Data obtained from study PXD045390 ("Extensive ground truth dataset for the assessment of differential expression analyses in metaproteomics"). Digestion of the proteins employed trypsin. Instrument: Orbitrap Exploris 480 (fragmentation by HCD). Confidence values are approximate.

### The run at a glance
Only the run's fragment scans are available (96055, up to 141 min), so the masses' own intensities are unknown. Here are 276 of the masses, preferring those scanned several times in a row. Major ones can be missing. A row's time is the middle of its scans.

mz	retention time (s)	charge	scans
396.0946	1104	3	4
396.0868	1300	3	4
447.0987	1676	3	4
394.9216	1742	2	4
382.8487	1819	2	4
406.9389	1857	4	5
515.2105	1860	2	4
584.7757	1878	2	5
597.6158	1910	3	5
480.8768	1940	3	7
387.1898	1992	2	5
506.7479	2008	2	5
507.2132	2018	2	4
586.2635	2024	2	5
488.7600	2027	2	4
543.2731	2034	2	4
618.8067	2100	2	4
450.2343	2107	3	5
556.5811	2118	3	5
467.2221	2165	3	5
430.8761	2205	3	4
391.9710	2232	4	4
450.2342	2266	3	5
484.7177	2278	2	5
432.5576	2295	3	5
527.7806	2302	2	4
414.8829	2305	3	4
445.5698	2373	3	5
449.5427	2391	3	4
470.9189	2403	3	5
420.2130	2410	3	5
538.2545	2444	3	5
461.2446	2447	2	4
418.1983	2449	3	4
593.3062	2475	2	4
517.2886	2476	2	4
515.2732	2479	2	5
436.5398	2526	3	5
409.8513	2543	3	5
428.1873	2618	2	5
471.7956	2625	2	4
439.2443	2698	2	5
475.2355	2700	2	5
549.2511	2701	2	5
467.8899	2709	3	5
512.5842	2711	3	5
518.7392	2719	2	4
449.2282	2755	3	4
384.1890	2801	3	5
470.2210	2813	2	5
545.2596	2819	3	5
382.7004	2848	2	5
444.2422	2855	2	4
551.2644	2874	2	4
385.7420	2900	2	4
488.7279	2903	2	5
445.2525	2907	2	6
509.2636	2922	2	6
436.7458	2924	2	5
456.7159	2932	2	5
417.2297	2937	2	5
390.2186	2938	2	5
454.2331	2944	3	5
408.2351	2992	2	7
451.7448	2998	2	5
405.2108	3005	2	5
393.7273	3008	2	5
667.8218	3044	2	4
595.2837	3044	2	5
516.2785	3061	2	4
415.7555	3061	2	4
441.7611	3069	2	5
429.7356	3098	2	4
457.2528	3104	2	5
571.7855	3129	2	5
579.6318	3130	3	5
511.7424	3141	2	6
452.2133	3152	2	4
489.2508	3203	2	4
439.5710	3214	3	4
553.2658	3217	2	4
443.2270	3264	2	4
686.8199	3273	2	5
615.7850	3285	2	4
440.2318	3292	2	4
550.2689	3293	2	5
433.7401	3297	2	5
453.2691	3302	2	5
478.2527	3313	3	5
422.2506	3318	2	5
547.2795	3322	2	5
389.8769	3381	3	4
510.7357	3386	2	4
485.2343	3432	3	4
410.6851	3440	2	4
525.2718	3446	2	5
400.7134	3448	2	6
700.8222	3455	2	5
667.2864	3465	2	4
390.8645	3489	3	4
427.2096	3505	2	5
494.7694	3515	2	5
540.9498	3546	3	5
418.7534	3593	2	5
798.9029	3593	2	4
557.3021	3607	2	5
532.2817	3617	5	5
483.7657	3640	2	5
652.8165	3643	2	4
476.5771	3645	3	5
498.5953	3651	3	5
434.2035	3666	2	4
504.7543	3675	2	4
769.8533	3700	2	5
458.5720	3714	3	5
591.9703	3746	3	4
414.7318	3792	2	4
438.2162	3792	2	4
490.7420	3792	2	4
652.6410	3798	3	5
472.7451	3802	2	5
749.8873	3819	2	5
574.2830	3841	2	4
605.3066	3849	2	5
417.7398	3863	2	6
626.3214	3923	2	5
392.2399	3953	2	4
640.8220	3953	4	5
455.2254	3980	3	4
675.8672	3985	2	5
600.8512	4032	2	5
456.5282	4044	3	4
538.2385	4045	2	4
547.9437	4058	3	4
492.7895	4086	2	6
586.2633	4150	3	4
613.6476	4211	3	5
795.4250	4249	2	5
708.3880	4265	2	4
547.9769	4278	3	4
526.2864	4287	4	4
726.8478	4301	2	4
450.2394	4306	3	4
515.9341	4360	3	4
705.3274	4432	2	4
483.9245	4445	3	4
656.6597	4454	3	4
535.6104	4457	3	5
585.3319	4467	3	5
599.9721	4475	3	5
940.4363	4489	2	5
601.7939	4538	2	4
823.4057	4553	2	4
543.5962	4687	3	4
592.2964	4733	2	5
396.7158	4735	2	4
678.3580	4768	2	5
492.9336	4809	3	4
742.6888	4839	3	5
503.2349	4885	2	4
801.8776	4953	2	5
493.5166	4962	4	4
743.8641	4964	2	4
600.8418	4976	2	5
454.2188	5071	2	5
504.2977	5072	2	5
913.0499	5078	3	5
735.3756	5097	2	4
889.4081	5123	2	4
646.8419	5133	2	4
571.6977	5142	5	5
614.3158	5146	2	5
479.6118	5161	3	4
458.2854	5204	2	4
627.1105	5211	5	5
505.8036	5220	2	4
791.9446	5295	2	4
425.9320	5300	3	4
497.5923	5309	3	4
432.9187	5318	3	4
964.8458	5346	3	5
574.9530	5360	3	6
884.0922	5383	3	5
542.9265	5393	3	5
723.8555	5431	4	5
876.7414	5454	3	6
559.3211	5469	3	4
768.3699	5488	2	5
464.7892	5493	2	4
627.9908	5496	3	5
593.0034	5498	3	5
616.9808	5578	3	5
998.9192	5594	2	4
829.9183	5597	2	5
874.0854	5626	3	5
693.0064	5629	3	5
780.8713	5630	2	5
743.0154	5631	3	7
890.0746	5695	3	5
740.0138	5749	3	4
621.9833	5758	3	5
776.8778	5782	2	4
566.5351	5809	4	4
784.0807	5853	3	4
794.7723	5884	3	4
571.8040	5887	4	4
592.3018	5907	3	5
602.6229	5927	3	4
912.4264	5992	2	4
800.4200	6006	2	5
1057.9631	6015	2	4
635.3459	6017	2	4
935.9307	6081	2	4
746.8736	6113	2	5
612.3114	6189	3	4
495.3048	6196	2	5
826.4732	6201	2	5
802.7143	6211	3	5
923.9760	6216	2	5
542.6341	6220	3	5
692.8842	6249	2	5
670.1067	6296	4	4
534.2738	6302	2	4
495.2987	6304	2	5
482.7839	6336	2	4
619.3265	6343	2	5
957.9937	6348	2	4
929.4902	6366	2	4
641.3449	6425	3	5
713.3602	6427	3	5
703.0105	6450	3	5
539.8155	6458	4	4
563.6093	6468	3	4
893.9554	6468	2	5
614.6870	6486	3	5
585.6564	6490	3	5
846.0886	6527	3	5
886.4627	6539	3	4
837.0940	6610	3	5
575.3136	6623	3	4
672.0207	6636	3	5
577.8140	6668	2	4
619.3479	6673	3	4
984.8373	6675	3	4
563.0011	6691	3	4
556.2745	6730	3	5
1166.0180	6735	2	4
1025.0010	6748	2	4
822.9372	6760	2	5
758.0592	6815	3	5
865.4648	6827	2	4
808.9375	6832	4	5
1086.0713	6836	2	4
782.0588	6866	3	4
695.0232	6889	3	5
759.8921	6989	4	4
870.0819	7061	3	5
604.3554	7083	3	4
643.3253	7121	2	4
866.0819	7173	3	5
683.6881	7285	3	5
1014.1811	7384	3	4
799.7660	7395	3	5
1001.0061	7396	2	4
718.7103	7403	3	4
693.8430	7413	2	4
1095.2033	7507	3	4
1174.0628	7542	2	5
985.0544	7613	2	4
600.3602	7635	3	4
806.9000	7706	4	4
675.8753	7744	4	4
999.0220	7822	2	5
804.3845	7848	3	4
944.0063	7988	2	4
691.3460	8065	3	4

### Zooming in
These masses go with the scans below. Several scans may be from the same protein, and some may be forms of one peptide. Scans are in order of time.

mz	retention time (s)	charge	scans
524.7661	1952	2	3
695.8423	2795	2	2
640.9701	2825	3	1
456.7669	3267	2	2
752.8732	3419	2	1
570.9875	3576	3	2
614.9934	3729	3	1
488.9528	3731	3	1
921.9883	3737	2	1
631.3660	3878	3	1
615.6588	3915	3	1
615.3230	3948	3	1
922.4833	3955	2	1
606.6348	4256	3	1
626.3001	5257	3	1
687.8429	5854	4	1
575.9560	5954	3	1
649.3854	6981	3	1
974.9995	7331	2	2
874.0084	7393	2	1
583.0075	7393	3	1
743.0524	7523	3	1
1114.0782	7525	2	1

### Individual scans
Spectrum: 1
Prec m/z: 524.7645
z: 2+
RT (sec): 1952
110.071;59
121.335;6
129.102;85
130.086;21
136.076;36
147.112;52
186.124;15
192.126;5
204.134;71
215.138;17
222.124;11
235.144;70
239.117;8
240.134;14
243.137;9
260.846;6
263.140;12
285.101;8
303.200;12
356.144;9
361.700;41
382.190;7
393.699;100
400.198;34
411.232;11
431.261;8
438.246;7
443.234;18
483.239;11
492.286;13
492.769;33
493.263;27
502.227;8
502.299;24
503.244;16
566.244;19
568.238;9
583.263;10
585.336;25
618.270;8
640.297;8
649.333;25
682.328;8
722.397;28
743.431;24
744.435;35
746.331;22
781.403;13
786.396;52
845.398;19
Peak assignments:
147.112 → y1
204.134 → y2
303.200 → y3
431.261 → y5
502.299 → y6
649.333 → y7
786.396 → y8
393.699 → y8 2+
443.234 → y9 2+
263.140 → b2
400.198 → b3
618.270 → b5
746.331 → b7
845.398 → b8
129.102 → y1-H2O
130.086 → y1-NH3
186.124 → y2-H2O
243.137 → y6-NH3 2+
585.336 → y7-CH4SO
722.397 → y8-CH4SO
361.700 → y8-CH4SO 2+
411.232 → y9-CH4SO 2+
382.190 → b3-H2O
682.328 → b7-CH4SO
781.403 → b8-CH4SO
235.144 → a2
492.769 → parent-CH4SO 2+
285.101 → internal HM(ox)
110.071 → imm H
136.076 → imm Y
Top hit: YVHM(ox)AGAVGK, 99%
Protein: Ribokinase (rbsK2, Q1MM84, Rhizobium johnstonii)

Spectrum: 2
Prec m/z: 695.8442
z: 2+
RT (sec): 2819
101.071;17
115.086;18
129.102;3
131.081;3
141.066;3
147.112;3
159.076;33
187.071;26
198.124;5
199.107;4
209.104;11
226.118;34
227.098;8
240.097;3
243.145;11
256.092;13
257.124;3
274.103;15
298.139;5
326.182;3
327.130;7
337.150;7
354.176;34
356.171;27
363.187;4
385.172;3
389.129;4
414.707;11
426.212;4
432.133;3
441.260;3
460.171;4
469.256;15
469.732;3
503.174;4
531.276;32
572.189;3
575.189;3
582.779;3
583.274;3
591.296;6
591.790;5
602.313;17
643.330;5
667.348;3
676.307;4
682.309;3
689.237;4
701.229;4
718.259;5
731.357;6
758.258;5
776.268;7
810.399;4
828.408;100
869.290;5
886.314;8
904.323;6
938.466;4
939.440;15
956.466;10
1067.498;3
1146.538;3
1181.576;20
Peak assignments: none made
Top hit: no peptide assigned

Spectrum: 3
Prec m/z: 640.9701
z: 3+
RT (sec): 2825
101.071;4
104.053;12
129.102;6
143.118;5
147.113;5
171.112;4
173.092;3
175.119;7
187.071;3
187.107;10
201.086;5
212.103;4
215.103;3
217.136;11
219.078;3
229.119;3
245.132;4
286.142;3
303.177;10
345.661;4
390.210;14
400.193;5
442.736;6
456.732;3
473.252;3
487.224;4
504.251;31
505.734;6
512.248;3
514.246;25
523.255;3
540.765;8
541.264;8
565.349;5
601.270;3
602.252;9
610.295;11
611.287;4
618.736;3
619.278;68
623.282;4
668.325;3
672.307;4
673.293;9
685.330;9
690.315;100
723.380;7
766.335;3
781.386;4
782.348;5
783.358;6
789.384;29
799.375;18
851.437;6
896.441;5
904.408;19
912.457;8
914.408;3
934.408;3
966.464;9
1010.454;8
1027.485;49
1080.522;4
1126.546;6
Peak assignments: none made
Top hit: no reliable match

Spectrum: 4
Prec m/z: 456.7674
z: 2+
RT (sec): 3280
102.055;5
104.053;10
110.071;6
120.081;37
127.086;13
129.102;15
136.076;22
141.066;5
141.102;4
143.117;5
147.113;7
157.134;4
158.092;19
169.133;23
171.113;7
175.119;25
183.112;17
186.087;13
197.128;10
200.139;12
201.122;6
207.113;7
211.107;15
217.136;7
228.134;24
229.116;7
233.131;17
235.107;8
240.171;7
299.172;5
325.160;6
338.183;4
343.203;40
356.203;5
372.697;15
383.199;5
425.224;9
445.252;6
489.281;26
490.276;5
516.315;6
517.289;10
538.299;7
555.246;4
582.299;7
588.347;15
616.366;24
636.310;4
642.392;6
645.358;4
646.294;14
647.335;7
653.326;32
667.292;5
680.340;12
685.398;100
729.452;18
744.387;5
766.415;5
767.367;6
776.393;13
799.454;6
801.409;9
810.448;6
Peak assignments:
175.119 → y1
489.281 → y4
588.347 → y5
685.398 → y6
343.203 → y6 2+
228.134 → b2
538.299 → b5
158.092 → y1-NH3
211.107 → b2-NH3
200.139 → a2
Top hit: LNPVNSLR, 95%
Protein: Sec-independent protein translocase protein TatB (tatB, Q1MHM4, Rhizobium johnstonii)

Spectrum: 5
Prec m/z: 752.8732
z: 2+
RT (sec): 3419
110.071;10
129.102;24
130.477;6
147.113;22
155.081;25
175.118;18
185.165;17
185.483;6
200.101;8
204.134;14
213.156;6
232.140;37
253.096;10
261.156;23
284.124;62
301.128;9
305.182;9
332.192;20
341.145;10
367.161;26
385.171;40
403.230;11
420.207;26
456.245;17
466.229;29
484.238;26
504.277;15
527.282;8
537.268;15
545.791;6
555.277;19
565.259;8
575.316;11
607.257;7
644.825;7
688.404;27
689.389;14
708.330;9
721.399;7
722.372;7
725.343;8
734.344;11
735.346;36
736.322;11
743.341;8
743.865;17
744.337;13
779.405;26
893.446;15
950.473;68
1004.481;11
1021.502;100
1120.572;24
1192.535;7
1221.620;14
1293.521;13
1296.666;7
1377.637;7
Peak assignments:
147.113 → y1
204.134 → y2
261.156 → y3
332.192 → y4
403.230 → y5
504.277 → y6
575.316 → y7
779.405 → y9
893.446 → y10
950.473 → y11
1021.502 → y12
1120.572 → y13
1221.620 → y14
155.081 → b2
284.124 → b3
385.171 → b4
484.238 → b5
555.277 → b6
129.102 → y1-H2O
1004.481 → y12-NH3
367.161 → b4-H2O
466.229 → b5-H2O
537.268 → b6-H2O
708.330 → b8-H2O
456.245 → a5
527.282 → a6
743.865 → parent-H2O 2+
200.101 → internal AAG
Top hit: PGETVAGNGFATAAGGK, 99%
Protein: Ribokinase (rbsK2, Q1MM84, Rhizobium johnstonii)

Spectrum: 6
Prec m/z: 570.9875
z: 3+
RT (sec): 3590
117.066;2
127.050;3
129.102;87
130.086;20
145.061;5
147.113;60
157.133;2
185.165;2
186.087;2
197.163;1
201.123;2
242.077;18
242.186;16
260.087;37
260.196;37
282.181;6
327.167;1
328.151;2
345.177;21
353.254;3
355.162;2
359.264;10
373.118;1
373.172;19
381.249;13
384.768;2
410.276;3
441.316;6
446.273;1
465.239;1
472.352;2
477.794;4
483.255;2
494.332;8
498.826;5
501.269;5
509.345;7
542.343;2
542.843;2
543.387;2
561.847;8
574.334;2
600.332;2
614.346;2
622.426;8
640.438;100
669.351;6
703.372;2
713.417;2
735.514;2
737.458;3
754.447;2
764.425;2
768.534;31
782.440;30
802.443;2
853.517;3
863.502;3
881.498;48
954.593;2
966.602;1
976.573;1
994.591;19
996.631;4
Peak assignments: none made
Top hit: unassigned
A peptide near this m/z would explain some peaks: ALKPLNASNVEQATVR (3+), giving b4 410.276, y4 446.273, y5 574.334, y6 703.372, y7 802.443

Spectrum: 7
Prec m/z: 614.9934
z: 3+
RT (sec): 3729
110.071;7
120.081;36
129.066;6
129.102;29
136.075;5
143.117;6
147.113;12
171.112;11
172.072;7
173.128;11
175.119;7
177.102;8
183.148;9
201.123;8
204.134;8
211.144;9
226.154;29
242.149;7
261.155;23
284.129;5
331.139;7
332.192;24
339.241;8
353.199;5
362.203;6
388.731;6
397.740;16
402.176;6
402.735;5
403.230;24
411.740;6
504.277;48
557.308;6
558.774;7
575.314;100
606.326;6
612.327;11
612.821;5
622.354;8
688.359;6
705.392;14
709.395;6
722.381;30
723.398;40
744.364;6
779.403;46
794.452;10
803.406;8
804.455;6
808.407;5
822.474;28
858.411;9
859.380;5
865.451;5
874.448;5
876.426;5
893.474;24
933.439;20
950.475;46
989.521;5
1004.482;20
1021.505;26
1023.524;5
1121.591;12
Against scan 5, the neutral mass is about 338.23 Da heavier. The peaks in common include scan 5's y3, y4, y5, y6, y7, y9, y11 and y12. Moved by the same mass: that scan's b3 to 622.354 (b6 here), b4 to 723.398 (b7 here), b5 to 822.474 (b8 here).
Peak assignments:
147.113 → y1
204.134 → y2
261.155 → y3
332.192 → y4
403.230 → y5
504.277 → y6
575.314 → y7
722.381 → y8
779.403 → y9
950.475 → y11
1021.505 → y12
865.451 → y19 2+
211.144 → b2
339.241 → b3
622.354 → b6
723.398 → b7
362.203 → b7 2+
822.474 → b8
411.740 → b8 2+
1121.591 → b12
129.102 → y1-H2O
557.308 → y7-H2O
876.426 → y10-NH3
933.439 → y11-NH3
1004.482 → y12-NH3
744.364 → y17-NH3 2+
808.407 → y18-NH3 2+
705.392 → b7-H2O
353.199 → b7-H2O 2+
804.455 → b8-H2O
402.735 → b8-H2O 2+
183.148 → a2
129.066 → internal AG
143.117 → internal VA-CO
171.112 → internal VA
172.072 → internal GN
173.128 → internal TV-CO
201.123 → internal TV
226.154 → internal PK
120.081 → imm F
Top hit: LPKPGETVAGNGFATAAGGK, 99%
Protein: Ribokinase (rbsK2, Q1MM84, Rhizobium johnstonii)

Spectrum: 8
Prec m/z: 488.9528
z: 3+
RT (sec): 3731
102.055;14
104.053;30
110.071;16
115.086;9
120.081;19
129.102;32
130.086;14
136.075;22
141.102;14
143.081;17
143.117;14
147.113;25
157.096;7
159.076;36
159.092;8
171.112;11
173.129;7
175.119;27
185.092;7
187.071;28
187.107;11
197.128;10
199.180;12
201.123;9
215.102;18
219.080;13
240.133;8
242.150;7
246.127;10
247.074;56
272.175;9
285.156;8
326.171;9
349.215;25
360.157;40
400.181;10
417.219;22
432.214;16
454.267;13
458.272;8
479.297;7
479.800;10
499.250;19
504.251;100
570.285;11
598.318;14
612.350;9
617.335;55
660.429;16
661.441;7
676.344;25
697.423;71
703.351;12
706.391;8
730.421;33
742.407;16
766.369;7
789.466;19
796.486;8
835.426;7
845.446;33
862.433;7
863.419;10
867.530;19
Peak assignments:
147.113 → y1
697.423 → y6
349.215 → y6 2+
796.486 → y7
867.530 → y8
215.102 → b2
499.250 → b6
598.318 → b7
129.102 → y1-H2O
130.086 → y1-NH3
242.150 → y4-H2O 2+
187.107 → a2
102.055 → imm E
Top hit: VDAAAAVAVPVEKPK, 90%
Protein: Sec-independent protein translocase protein TatB (tatB, Q1MHM4, Rhizobium johnstonii)

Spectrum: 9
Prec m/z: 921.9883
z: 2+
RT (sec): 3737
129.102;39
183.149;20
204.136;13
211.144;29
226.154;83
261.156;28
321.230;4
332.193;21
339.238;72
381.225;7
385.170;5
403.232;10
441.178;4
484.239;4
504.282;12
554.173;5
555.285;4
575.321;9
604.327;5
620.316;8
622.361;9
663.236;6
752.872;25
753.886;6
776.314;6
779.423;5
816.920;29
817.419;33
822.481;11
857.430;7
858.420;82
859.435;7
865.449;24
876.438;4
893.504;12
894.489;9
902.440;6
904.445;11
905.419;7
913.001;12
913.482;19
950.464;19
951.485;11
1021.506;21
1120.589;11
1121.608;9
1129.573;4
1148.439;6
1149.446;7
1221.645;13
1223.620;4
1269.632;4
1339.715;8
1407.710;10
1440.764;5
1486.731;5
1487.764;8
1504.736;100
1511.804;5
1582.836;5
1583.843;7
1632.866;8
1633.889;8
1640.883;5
Same neutral mass as scan 7, at another charge and at about the same time. Shared peaks include scan 7's y3, y4, y5, y6, y7, y11, y12 and y19 2+.
Peak assignments:
204.136 → y2
261.156 → y3
332.193 → y4
403.232 → y5
504.282 → y6
575.321 → y7
779.423 → y9
950.464 → y11
1021.506 → y12
1120.589 → y13
1221.645 → y14
1407.710 → y16
1504.736 → y17
752.872 → y17 2+
1632.866 → y18
816.920 → y18 2+
865.449 → y19 2+
211.144 → b2
339.238 → b3
622.361 → b6
822.481 → b8
893.504 → b9
1121.608 → b12
1339.715 → b14
1440.764 → b15
1511.804 → b16
1582.836 → b17
129.102 → y1-H2O
876.438 → y10-NH3
1486.731 → y17-H2O
321.230 → b3-H2O
183.149 → a2
913.001 → parent-H2O 2+
913.482 → parent-NH3 2+
555.285 → internal PGETVA
817.419 → y18 2+ isotope
1583.843 → b17 isotope
Top hit: LPKPGETVAGNGFATAAGGK, 99%
Protein: Ribokinase (rbsK2, Q1MM84, Rhizobium johnstonii)

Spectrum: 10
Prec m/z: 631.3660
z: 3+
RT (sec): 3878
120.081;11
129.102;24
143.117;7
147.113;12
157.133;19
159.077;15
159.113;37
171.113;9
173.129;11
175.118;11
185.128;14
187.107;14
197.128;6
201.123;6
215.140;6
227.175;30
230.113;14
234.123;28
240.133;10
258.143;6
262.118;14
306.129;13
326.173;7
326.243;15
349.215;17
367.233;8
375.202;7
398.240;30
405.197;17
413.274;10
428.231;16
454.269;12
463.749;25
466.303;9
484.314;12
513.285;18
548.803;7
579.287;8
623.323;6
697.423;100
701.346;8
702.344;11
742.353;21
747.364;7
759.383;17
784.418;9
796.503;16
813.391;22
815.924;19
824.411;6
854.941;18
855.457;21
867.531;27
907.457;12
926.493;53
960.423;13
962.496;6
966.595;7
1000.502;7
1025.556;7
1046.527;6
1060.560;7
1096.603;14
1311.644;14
Relative to scan 8, this peptide measures about 427.24 Da heavier. Recurring here: that scan's y1, y6, y6 2+ and y8. Moved by the same mass: that scan's b6 to 926.493 (b10 here), b7 to 1025.556 (b11 here).
Peak assignments:
147.113 → y1
697.423 → y6
349.215 → y6 2+
867.531 → y8
966.595 → y9
185.128 → b2
784.418 → b8
855.457 → b9
428.231 → b9 2+
926.493 → b10
463.749 → b10 2+
1025.556 → b11
513.285 → b11 2+
1096.603 → b12
548.803 → b12 2+
129.102 → y1-H2O
157.133 → a2
326.173 → internal PVE
367.233 → internal VAVP
454.269 → internal PVEK
Top hit: IADKVDAAAAVAVPVEKPK, 90%
Protein: Sec-independent protein translocase protein TatB (tatB, Q1MHM4, Rhizobium johnstonii)

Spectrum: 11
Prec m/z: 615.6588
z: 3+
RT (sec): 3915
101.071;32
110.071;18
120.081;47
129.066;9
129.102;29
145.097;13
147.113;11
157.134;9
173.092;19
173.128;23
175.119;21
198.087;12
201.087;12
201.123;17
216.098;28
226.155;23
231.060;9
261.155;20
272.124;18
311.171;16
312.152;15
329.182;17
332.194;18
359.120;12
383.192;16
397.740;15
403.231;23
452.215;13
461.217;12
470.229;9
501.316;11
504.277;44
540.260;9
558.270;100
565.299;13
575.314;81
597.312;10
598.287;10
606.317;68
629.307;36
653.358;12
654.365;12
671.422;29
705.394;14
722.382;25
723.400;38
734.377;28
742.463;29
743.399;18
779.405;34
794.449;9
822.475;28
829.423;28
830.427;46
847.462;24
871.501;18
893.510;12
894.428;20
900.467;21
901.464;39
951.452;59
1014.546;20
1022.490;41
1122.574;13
Peak assignments:
147.113 → y1
261.155 → y3
332.194 → y4
403.231 → y5
504.277 → y6
575.314 → y7
722.382 → y8
779.405 → y9
894.428 → y10
951.452 → y11
1022.490 → y12
723.400 → b7
822.475 → b8
893.510 → b9
1122.574 → b12
129.102 → y1-H2O
705.394 → b7-H2O
329.182 → internal TVAG
120.081 → imm F
Top hit: LPKPGETVAGN(deam)GFATAAGGK picked at isotope +1, 90%
Protein: Ribokinase (rbsK2, Q1MM84, Rhizobium johnstonii)

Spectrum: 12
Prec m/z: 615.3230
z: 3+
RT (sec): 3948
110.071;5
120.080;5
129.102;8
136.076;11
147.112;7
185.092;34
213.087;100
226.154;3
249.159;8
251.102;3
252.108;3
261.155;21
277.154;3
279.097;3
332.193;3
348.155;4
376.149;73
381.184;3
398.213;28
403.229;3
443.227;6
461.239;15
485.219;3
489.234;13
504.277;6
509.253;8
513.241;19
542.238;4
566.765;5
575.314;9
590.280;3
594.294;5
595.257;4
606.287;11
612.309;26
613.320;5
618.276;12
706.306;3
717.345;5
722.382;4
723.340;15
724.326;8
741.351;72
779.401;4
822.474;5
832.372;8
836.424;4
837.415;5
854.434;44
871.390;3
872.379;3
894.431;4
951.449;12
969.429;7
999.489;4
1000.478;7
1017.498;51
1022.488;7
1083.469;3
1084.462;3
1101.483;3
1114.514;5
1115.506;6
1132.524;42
Compared with scan 9, the neutral mass is about 0.99 Da heavier. The peaks in common include scan 9's b8, y3, y4, y5, y6 and y7. Shifted by that mass: that scan's y11 to 951.449, y12 to 1022.488.
Peak assignments:
147.112 → y1
261.155 → y3
332.193 → y4
403.229 → y5
504.277 → y6
575.314 → y7
722.382 → y8
779.401 → y9
894.431 → y10
951.449 → y11
1022.488 → y12
822.474 → b8
129.102 → y1-H2O
120.080 → imm F
Top hit: LPKPGETVAGN(deam)GFATAAGGK, 90%
Protein: Ribokinase (rbsK2, Q1MM84, Rhizobium johnstonii)

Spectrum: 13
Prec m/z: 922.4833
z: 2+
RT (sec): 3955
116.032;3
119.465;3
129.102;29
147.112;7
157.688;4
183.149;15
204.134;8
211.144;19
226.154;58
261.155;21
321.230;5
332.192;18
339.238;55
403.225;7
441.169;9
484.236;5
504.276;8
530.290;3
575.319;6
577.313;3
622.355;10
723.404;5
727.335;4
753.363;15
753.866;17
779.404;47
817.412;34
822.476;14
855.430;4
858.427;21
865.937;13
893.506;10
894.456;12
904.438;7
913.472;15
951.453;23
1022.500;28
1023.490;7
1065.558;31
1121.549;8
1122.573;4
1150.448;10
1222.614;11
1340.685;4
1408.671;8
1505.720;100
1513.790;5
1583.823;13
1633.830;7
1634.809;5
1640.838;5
The same neutral mass as scan 12, at another charge and at about the same time. Shared peaks include that scan's y3, y4, y5, y6, y7, y9, y11 and y12.
Peak assignments:
147.112 → y1
204.134 → y2
261.155 → y3
332.192 → y4
403.225 → y5
504.276 → y6
575.319 → y7
779.404 → y9
951.453 → y11
1022.500 → y12
1121.549 → y13
1222.614 → y14
1408.671 → y16
1505.720 → y17
753.363 → y17 2+
1633.830 → y18
817.412 → y18 2+
865.937 → y19 2+
211.144 → b2
339.238 → b3
622.355 → b6
723.404 → b7
822.476 → b8
893.506 → b9
1065.558 → b11
1122.573 → b12
1340.685 → b14
1640.838 → b18
129.102 → y1-H2O
321.230 → b3-H2O
183.149 → a2
913.472 → parent-H2O 2+
226.154 → internal PK
753.866 → y17 2+ isotope
Top hit: LPKPGETVAGN(deam)GFATAAGGK, 99%
Protein: Ribokinase (rbsK2, Q1MM84, Rhizobium johnstonii)

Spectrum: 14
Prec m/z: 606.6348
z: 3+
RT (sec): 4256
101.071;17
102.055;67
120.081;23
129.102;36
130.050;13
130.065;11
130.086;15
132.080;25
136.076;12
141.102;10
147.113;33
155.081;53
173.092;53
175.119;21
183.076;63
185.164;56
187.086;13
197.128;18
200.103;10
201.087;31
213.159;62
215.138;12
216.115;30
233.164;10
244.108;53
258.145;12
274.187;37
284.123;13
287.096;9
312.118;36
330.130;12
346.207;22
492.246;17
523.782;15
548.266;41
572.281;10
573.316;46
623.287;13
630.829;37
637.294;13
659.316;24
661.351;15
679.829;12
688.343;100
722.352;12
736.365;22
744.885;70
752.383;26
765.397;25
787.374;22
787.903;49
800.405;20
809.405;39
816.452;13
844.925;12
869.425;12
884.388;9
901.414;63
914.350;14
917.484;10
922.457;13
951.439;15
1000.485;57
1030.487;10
Peak assignments:
147.113 → y1
346.207 → y3
548.266 → y5
661.351 → y6
523.782 → y9 2+
573.316 → y10 2+
630.829 → y11 2+
688.343 → y12 2+
744.885 → y13 2+
809.405 → y14 2+
844.925 → y15 2+
201.087 → b2
330.130 → b3
129.102 → y1-H2O
130.086 → y1-NH3
258.145 → y2-NH3
679.829 → y12-NH3 2+
736.365 → y13-NH3 2+
800.405 → y14-H2O 2+
183.076 → b2-H2O
312.118 → b3-H2O
102.055 → a1
173.092 → a2
197.128 → internal TI-H2O
200.103 → internal AQ
215.138 → internal TI
101.071 → imm Q
Top hit: EAELDDVRQTISDAQK, 70%; else EAELDDVRQTLSDAQK, 25%
Protein: Sec-independent protein translocase protein TatB (tatB, Q1MHM4, Rhizobium johnstonii)

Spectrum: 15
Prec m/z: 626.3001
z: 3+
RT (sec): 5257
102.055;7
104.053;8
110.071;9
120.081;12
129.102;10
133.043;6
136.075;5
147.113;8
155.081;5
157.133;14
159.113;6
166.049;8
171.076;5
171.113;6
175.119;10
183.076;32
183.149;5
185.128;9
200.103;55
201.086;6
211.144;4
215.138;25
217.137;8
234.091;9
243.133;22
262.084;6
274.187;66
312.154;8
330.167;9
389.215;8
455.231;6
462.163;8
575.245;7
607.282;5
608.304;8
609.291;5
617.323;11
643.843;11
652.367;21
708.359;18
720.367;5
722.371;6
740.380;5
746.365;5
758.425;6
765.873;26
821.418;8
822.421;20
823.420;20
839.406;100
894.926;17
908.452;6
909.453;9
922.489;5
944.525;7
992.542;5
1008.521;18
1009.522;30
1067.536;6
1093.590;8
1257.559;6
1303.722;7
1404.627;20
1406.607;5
Peak assignments:
175.119 → y1
274.187 → y2
389.215 → y3
617.323 → y5
746.365 → y6
643.843 → y11 2+
708.359 → y12 2+
765.873 → y13 2+
839.406 → y14 2+
200.103 → b2
894.926 → y15-NH3 2+
183.076 → b2-NH3
157.133 → internal AL-CO
185.128 → internal AL
201.086 → internal EA
215.138 → internal EL-CO
243.133 → internal EL
102.055 → imm E
120.081 → imm F
Top hit: AQFDEALREAELDDVR, 90%
Protein: Sec-independent protein translocase protein TatB (tatB, Q1MHM4, Rhizobium johnstonii)
Probably mixed in: C(cam)TAEIPLTDAM(ox)IASLKK (3+), giving y1 147.113, b2 262.084, b4 462.163, b5 575.245, y9 992.542, y10 1093.590, y12 1303.722

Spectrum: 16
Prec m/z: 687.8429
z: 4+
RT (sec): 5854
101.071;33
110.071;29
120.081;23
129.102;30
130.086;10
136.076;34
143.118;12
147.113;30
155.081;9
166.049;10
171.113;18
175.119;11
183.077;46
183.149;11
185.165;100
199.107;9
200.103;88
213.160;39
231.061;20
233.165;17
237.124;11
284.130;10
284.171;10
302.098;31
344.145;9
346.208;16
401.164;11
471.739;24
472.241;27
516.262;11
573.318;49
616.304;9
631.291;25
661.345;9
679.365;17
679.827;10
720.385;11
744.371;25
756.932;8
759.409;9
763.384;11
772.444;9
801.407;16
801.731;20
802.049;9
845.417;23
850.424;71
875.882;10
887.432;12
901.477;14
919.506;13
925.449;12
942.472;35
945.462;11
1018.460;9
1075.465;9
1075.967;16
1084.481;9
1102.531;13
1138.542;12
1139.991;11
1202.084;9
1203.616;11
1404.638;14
Peak assignments:
147.113 → y1
346.208 → y3
661.345 → y6
573.318 → y10 2+
801.407 → y21 3+
850.424 → y22 3+
200.103 → b2
763.384 → b20 3+
1202.084 → b21 2+
801.731 → b21 3+
129.102 → y1-H2O
130.086 → y1-NH3
679.827 → y12-NH3 2+
183.077 → b2-NH3
344.145 → internal LDD
101.071 → imm Q
120.081 → imm F
Top hit: AQFDEALREAELDDVRQTISDAQK, 60%; else AQFDEALREAELDDVRQTLSDAQK, 30%
Protein: Sec-independent protein translocase protein TatB (tatB, Q1MHM4, Rhizobium johnstonii)
Probably mixed in: VLDDAVGIDHGFM(ox)TTIHSYTGDQPTLDTMHK (5+), giving b2 213.160, y2 284.171, y4 516.262, y5 631.291, y6 744.371, y7 845.417, y8 942.472

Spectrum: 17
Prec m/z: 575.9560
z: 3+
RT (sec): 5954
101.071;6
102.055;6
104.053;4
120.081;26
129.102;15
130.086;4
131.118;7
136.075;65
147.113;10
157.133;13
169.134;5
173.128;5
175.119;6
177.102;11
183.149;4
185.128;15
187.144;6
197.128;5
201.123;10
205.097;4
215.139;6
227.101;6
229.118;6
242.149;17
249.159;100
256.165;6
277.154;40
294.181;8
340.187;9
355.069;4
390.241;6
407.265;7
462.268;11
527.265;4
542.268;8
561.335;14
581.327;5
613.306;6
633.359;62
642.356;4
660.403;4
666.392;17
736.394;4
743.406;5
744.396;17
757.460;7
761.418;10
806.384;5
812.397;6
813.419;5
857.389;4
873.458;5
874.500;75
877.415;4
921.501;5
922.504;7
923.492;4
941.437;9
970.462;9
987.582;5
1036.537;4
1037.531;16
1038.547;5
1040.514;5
Peak assignments:
147.113 → y1
294.181 → y2
407.265 → y3
812.397 → y7
941.437 → y8
806.384 → y15 2+
185.128 → b2
129.102 → y1-H2O
130.086 → y1-NH3
277.154 → y2-NH3
390.241 → y3-NH3
157.133 → a2
101.071 → imm Q
102.055 → imm E
104.053 → imm M
120.081 → imm F
Top hit: IALQGTEAEGM(ox)SNLFK picked at isotope +1, 90%
Protein: Large ribosomal subunit protein uL10 (rplJ, Q1MIF1, Rhizobium johnstonii)
Probably mixed in: YILQPEIFK (2+), giving y5 633.359, b6 744.396, y6 761.418, y7 874.500, y8 987.582

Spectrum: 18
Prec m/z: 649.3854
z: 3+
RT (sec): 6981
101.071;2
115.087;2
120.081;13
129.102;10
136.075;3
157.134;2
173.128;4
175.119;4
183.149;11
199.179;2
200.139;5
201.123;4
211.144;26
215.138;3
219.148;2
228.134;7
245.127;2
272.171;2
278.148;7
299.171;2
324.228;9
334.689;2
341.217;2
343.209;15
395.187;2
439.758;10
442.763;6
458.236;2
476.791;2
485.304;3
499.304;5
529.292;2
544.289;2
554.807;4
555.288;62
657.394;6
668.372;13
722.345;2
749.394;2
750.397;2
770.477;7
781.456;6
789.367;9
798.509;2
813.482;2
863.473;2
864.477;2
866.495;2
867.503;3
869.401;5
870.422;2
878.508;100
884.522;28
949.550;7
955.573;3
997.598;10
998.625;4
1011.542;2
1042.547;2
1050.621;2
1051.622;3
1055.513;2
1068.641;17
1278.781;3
Peak assignments:
175.119 → y1
272.171 → y2
343.209 → y3
458.236 → y4
555.288 → y5
278.148 → y5 2+
668.372 → y6
334.689 → y6 2+
781.456 → y7
878.508 → y8
439.758 → y8 2+
949.550 → y9
200.139 → b2
657.394 → b7
770.477 → b8
884.522 → b9
442.763 → b9 2+
997.598 → b10
499.304 → b10 2+
1068.641 → b11
1278.781 → b13
120.081 → b3-H2O 2+
1050.621 → b11-H2O
1051.622 → b11-NH3
173.128 → internal VT-CO
183.149 → internal PL-CO
201.123 → internal VT
211.144 → internal PL
228.134 → internal LN
299.171 → internal NLA
324.228 → internal PLI
341.217 → internal ILN
Top hit: AKGVTSILNLAPLIPDAPR, 99%
Protein: Ribokinase (rbsK2, Q1MM84, Rhizobium johnstonii)

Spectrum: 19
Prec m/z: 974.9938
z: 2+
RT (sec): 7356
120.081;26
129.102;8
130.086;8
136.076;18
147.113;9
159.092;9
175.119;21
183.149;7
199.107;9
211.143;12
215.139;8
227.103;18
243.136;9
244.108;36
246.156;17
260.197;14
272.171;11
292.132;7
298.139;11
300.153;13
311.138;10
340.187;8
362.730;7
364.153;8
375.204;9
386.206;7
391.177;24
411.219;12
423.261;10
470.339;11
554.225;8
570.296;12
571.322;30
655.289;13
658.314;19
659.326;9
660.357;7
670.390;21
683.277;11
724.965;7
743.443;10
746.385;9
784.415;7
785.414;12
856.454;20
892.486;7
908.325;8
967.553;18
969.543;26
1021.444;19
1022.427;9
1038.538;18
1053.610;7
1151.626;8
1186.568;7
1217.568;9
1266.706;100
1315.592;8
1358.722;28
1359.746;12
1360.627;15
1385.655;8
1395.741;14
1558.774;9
Peak assignments:
175.119 → y1
246.156 → y2
571.322 → y5
670.390 → y6
785.414 → y7
856.454 → y8
969.543 → y9
1266.706 → y12
1395.741 → y13
244.108 → b2
391.177 → b3
683.277 → b5
655.289 → a5
183.149 → internal PL-CO
199.107 → internal PT
211.143 → internal PL
227.103 → internal EP
300.153 → internal LAD
311.138 → internal FY
120.081 → imm F
136.076 → imm Y
159.092 → imm W
Top hit: GWFYEPTVLADVPLDAR, 99%
Protein: Aldehyde dehydrogenase (pRL110161, Q1M6M6, Rhizobium johnstonii)

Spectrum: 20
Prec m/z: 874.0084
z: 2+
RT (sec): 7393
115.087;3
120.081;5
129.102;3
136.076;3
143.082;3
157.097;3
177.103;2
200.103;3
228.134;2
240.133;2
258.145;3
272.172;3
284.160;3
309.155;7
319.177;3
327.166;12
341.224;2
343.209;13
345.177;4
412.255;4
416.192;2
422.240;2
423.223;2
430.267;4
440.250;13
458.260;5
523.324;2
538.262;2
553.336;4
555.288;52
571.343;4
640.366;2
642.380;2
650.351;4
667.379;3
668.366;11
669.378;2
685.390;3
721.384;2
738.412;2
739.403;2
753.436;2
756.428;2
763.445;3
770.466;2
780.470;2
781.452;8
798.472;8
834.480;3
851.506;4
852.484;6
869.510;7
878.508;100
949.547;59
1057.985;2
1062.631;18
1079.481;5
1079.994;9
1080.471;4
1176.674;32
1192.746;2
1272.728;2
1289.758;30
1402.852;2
Relative to scan 18, the neutral mass is about 199.13 Da lighter. Recurring here: that scan's y2, y3, y5, y6, y7, y8 and y9. Shifted by that mass: scan 18's b7 to 458.260 (b5 here), b8 to 571.343 (b6 here), b9 to 685.390 (b7 here), b10 to 798.472 (b8 here), b11 to 869.510 (b9 here).
Peak assignments:
272.172 → y2
343.209 → y3
555.288 → y5
668.366 → y6
781.452 → y7
878.508 → y8
949.547 → y9
1062.631 → y10
1176.674 → y11
1402.852 → y13
157.097 → b2
258.145 → b3
345.177 → b4
458.260 → b5
571.343 → b6
685.390 → b7
798.472 → b8
869.510 → b9
538.262 → y5-NH3
763.445 → y7-H2O
1272.728 → y12-NH3
240.133 → b3-H2O
327.166 → b4-H2O
440.250 → b5-H2O
553.336 → b6-H2O
667.379 → b7-H2O
851.506 → b9-H2O
852.484 → b9-NH3
129.102 → a2
430.267 → a5
228.134 → internal LN
412.255 → internal LNLA
Top hit: GVTSILNLAPLIPDAPR, 99%
Protein: Ribokinase (rbsK2, Q1MM84, Rhizobium johnstonii)

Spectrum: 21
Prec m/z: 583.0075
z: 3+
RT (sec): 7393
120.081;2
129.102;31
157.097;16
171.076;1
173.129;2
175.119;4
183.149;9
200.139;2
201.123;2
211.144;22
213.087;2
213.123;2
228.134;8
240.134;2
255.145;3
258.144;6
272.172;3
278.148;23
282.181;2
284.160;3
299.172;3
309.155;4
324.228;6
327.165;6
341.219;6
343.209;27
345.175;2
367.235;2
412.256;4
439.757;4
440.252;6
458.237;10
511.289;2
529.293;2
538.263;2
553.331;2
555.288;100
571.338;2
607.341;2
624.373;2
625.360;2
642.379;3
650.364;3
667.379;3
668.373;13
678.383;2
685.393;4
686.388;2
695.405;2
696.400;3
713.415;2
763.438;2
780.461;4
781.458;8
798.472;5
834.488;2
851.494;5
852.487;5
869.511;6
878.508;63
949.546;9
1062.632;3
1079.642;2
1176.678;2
The same neutral mass as scan 20, in a different charge state and at about the same time. Recurring here: that scan's y3, y5, y6, y7, y8, y9, y10 and y11.
Peak assignments:
175.119 → y1
272.172 → y2
343.209 → y3
458.237 → y4
555.288 → y5
278.148 → y5 2+
668.373 → y6
781.458 → y7
878.508 → y8
439.757 → y8 2+
949.546 → y9
1062.632 → y10
1176.678 → y11
157.097 → b2
258.144 → b3
345.175 → b4
571.338 → b6
685.393 → b7
798.472 → b8
869.511 → b9
1079.642 → b11
255.145 → y2-NH3
538.263 → y5-NH3
650.364 → y6-H2O
763.438 → y7-H2O
240.134 → b3-H2O
327.165 → b4-H2O
440.252 → b5-H2O
553.331 → b6-H2O
667.379 → b7-H2O
780.461 → b8-H2O
851.494 → b9-H2O
852.487 → b9-NH3
129.102 → a2
173.129 → internal VT-CO
183.149 → internal PL-CO
200.139 → internal LN-CO
201.123 → internal VT
211.144 → internal PL
213.087 → internal PD
228.134 → internal LN
282.181 → internal LAP
299.172 → internal NLA
324.228 → internal PLI
341.219 → internal ILN
412.256 → internal LNLA
607.341 → internal PLIPDA
Top hit: GVTSILNLAPLIPDAPR, 99%
Protein: Ribokinase (rbsK2, Q1MM84, Rhizobium johnstonii)

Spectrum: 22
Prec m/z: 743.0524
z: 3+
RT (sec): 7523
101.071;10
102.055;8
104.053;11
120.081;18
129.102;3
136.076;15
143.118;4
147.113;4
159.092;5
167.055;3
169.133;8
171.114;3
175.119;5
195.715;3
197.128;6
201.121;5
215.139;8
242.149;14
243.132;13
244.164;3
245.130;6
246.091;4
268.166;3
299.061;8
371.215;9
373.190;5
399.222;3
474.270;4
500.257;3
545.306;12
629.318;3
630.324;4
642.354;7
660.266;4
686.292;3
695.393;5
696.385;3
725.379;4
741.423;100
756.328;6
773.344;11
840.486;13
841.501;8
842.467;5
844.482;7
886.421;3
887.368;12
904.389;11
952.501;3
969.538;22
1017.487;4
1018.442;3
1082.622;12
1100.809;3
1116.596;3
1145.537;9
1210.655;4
Peak assignments:
175.119 → y1
474.270 → y4
545.306 → y5
741.423 → y7
371.215 → y7 2+
840.486 → y8
969.538 → y9
1082.622 → y10
246.091 → b2
660.266 → b6
773.344 → b7
904.389 → b8
1017.487 → b9
1145.537 → b10
952.501 → y9-NH3
756.328 → b7-NH3
887.368 → b8-NH3
143.118 → internal VA-CO
169.133 → internal VP-CO
171.114 → internal VA
197.128 → internal VP
215.139 → internal LE-CO
242.149 → internal LQ
243.132 → internal LE
245.130 → internal LM
268.166 → internal PVA
373.190 → internal MLQ
399.222 → internal GDIL
101.071 → imm Q
102.055 → imm E
104.053 → imm M
Top hit: MNEGDILMLQLEVPVAAVER, 99%
Protein: Ribokinase (rbsK2, Q1MM84, Rhizobium johnstonii)

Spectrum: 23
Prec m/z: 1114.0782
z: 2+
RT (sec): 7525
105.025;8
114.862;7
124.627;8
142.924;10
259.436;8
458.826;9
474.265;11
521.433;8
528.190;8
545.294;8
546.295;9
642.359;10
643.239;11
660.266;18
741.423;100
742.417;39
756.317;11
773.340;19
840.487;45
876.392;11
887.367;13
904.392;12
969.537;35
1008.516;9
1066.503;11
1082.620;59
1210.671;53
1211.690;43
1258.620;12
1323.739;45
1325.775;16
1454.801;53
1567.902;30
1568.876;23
Same neutral mass as scan 22, in a different charge state and at about the same time. The peaks in common include that scan's b7, b8, y4, y5, y7, y8, y9 and y10.
Peak assignments:
474.265 → y4
545.294 → y5
741.423 → y7
840.487 → y8
969.537 → y9
1082.620 → y10
1210.671 → y11
1323.739 → y12
1454.801 → y13
1567.902 → y14
660.266 → b6
773.340 → b7
904.392 → b8
1258.620 → b11
643.239 → b6-NH3
756.317 → b7-NH3
887.367 → b8-NH3
876.392 → a8
Top hit: MNEGDILMLQLEVPVAAVER, 99%
Protein: Ribokinase (rbsK2, Q1MM84, Rhizobium johnstonii)

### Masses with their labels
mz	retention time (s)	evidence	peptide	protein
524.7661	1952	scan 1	YVHM(ox)AGAVGK	rbsK2
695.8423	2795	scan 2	unlabelled	-
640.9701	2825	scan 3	unlabelled	-
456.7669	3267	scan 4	LNPVNSLR	tatB
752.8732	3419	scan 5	PGETVAGNGFATAAGGK	rbsK2
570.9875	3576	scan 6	unlabelled	-
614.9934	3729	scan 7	LPKPGETVAGNGFATAAGGK	rbsK2
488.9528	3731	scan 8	VDAAAAVAVPVEKPK	tatB
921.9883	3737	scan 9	LPKPGETVAGNGFATAAGGK	rbsK2
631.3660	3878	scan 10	IADKVDAAAAVAVPVEKPK	tatB
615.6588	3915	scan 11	LPKPGETVAGN(deam)GFATAAGGK picked at isotope +1	rbsK2
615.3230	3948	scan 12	LPKPGETVAGN(deam)GFATAAGGK	rbsK2
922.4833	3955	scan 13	LPKPGETVAGN(deam)GFATAAGGK	rbsK2
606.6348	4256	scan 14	EAELDDVRQTISDAQK (I or L uncertain)	tatB
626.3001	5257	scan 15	AQFDEALREAELDDVR	tatB
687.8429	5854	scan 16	AQFDEALREAELDDVRQTISDAQK (I or L uncertain)	tatB
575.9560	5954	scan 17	IALQGTEAEGM(ox)SNLFK picked at isotope +1	rplJ
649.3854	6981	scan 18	AKGVTSILNLAPLIPDAPR	rbsK2
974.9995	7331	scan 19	GWFYEPTVLADVPLDAR	Aldehyde dehydrogenase (Q1M6M6)
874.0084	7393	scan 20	GVTSILNLAPLIPDAPR	rbsK2
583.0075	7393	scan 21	GVTSILNLAPLIPDAPR	rbsK2
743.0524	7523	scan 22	MNEGDILMLQLEVPVAAVER	rbsK2
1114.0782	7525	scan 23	MNEGDILMLQLEVPVAAVER	rbsK2

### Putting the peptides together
- Scans 1, 5, 7, 9, 11, 12, 13, 18, 20, 21, 22 and 23: 6 peptides of Ribokinase (rbsK2, Q1MM84, Rhizobium johnstonii). These scans cover residues 19-38, 52-61, 126-145 and 152-170 of its 299 residues.
- Scans 4, 8, 10, 14, 15 and 16: 6 peptides of Sec-independent protein translocase protein TatB (tatB, Q1MHM4, Rhizobium johnstonii). These scans cover residues 48-79 and 163-181 of its 203 residues.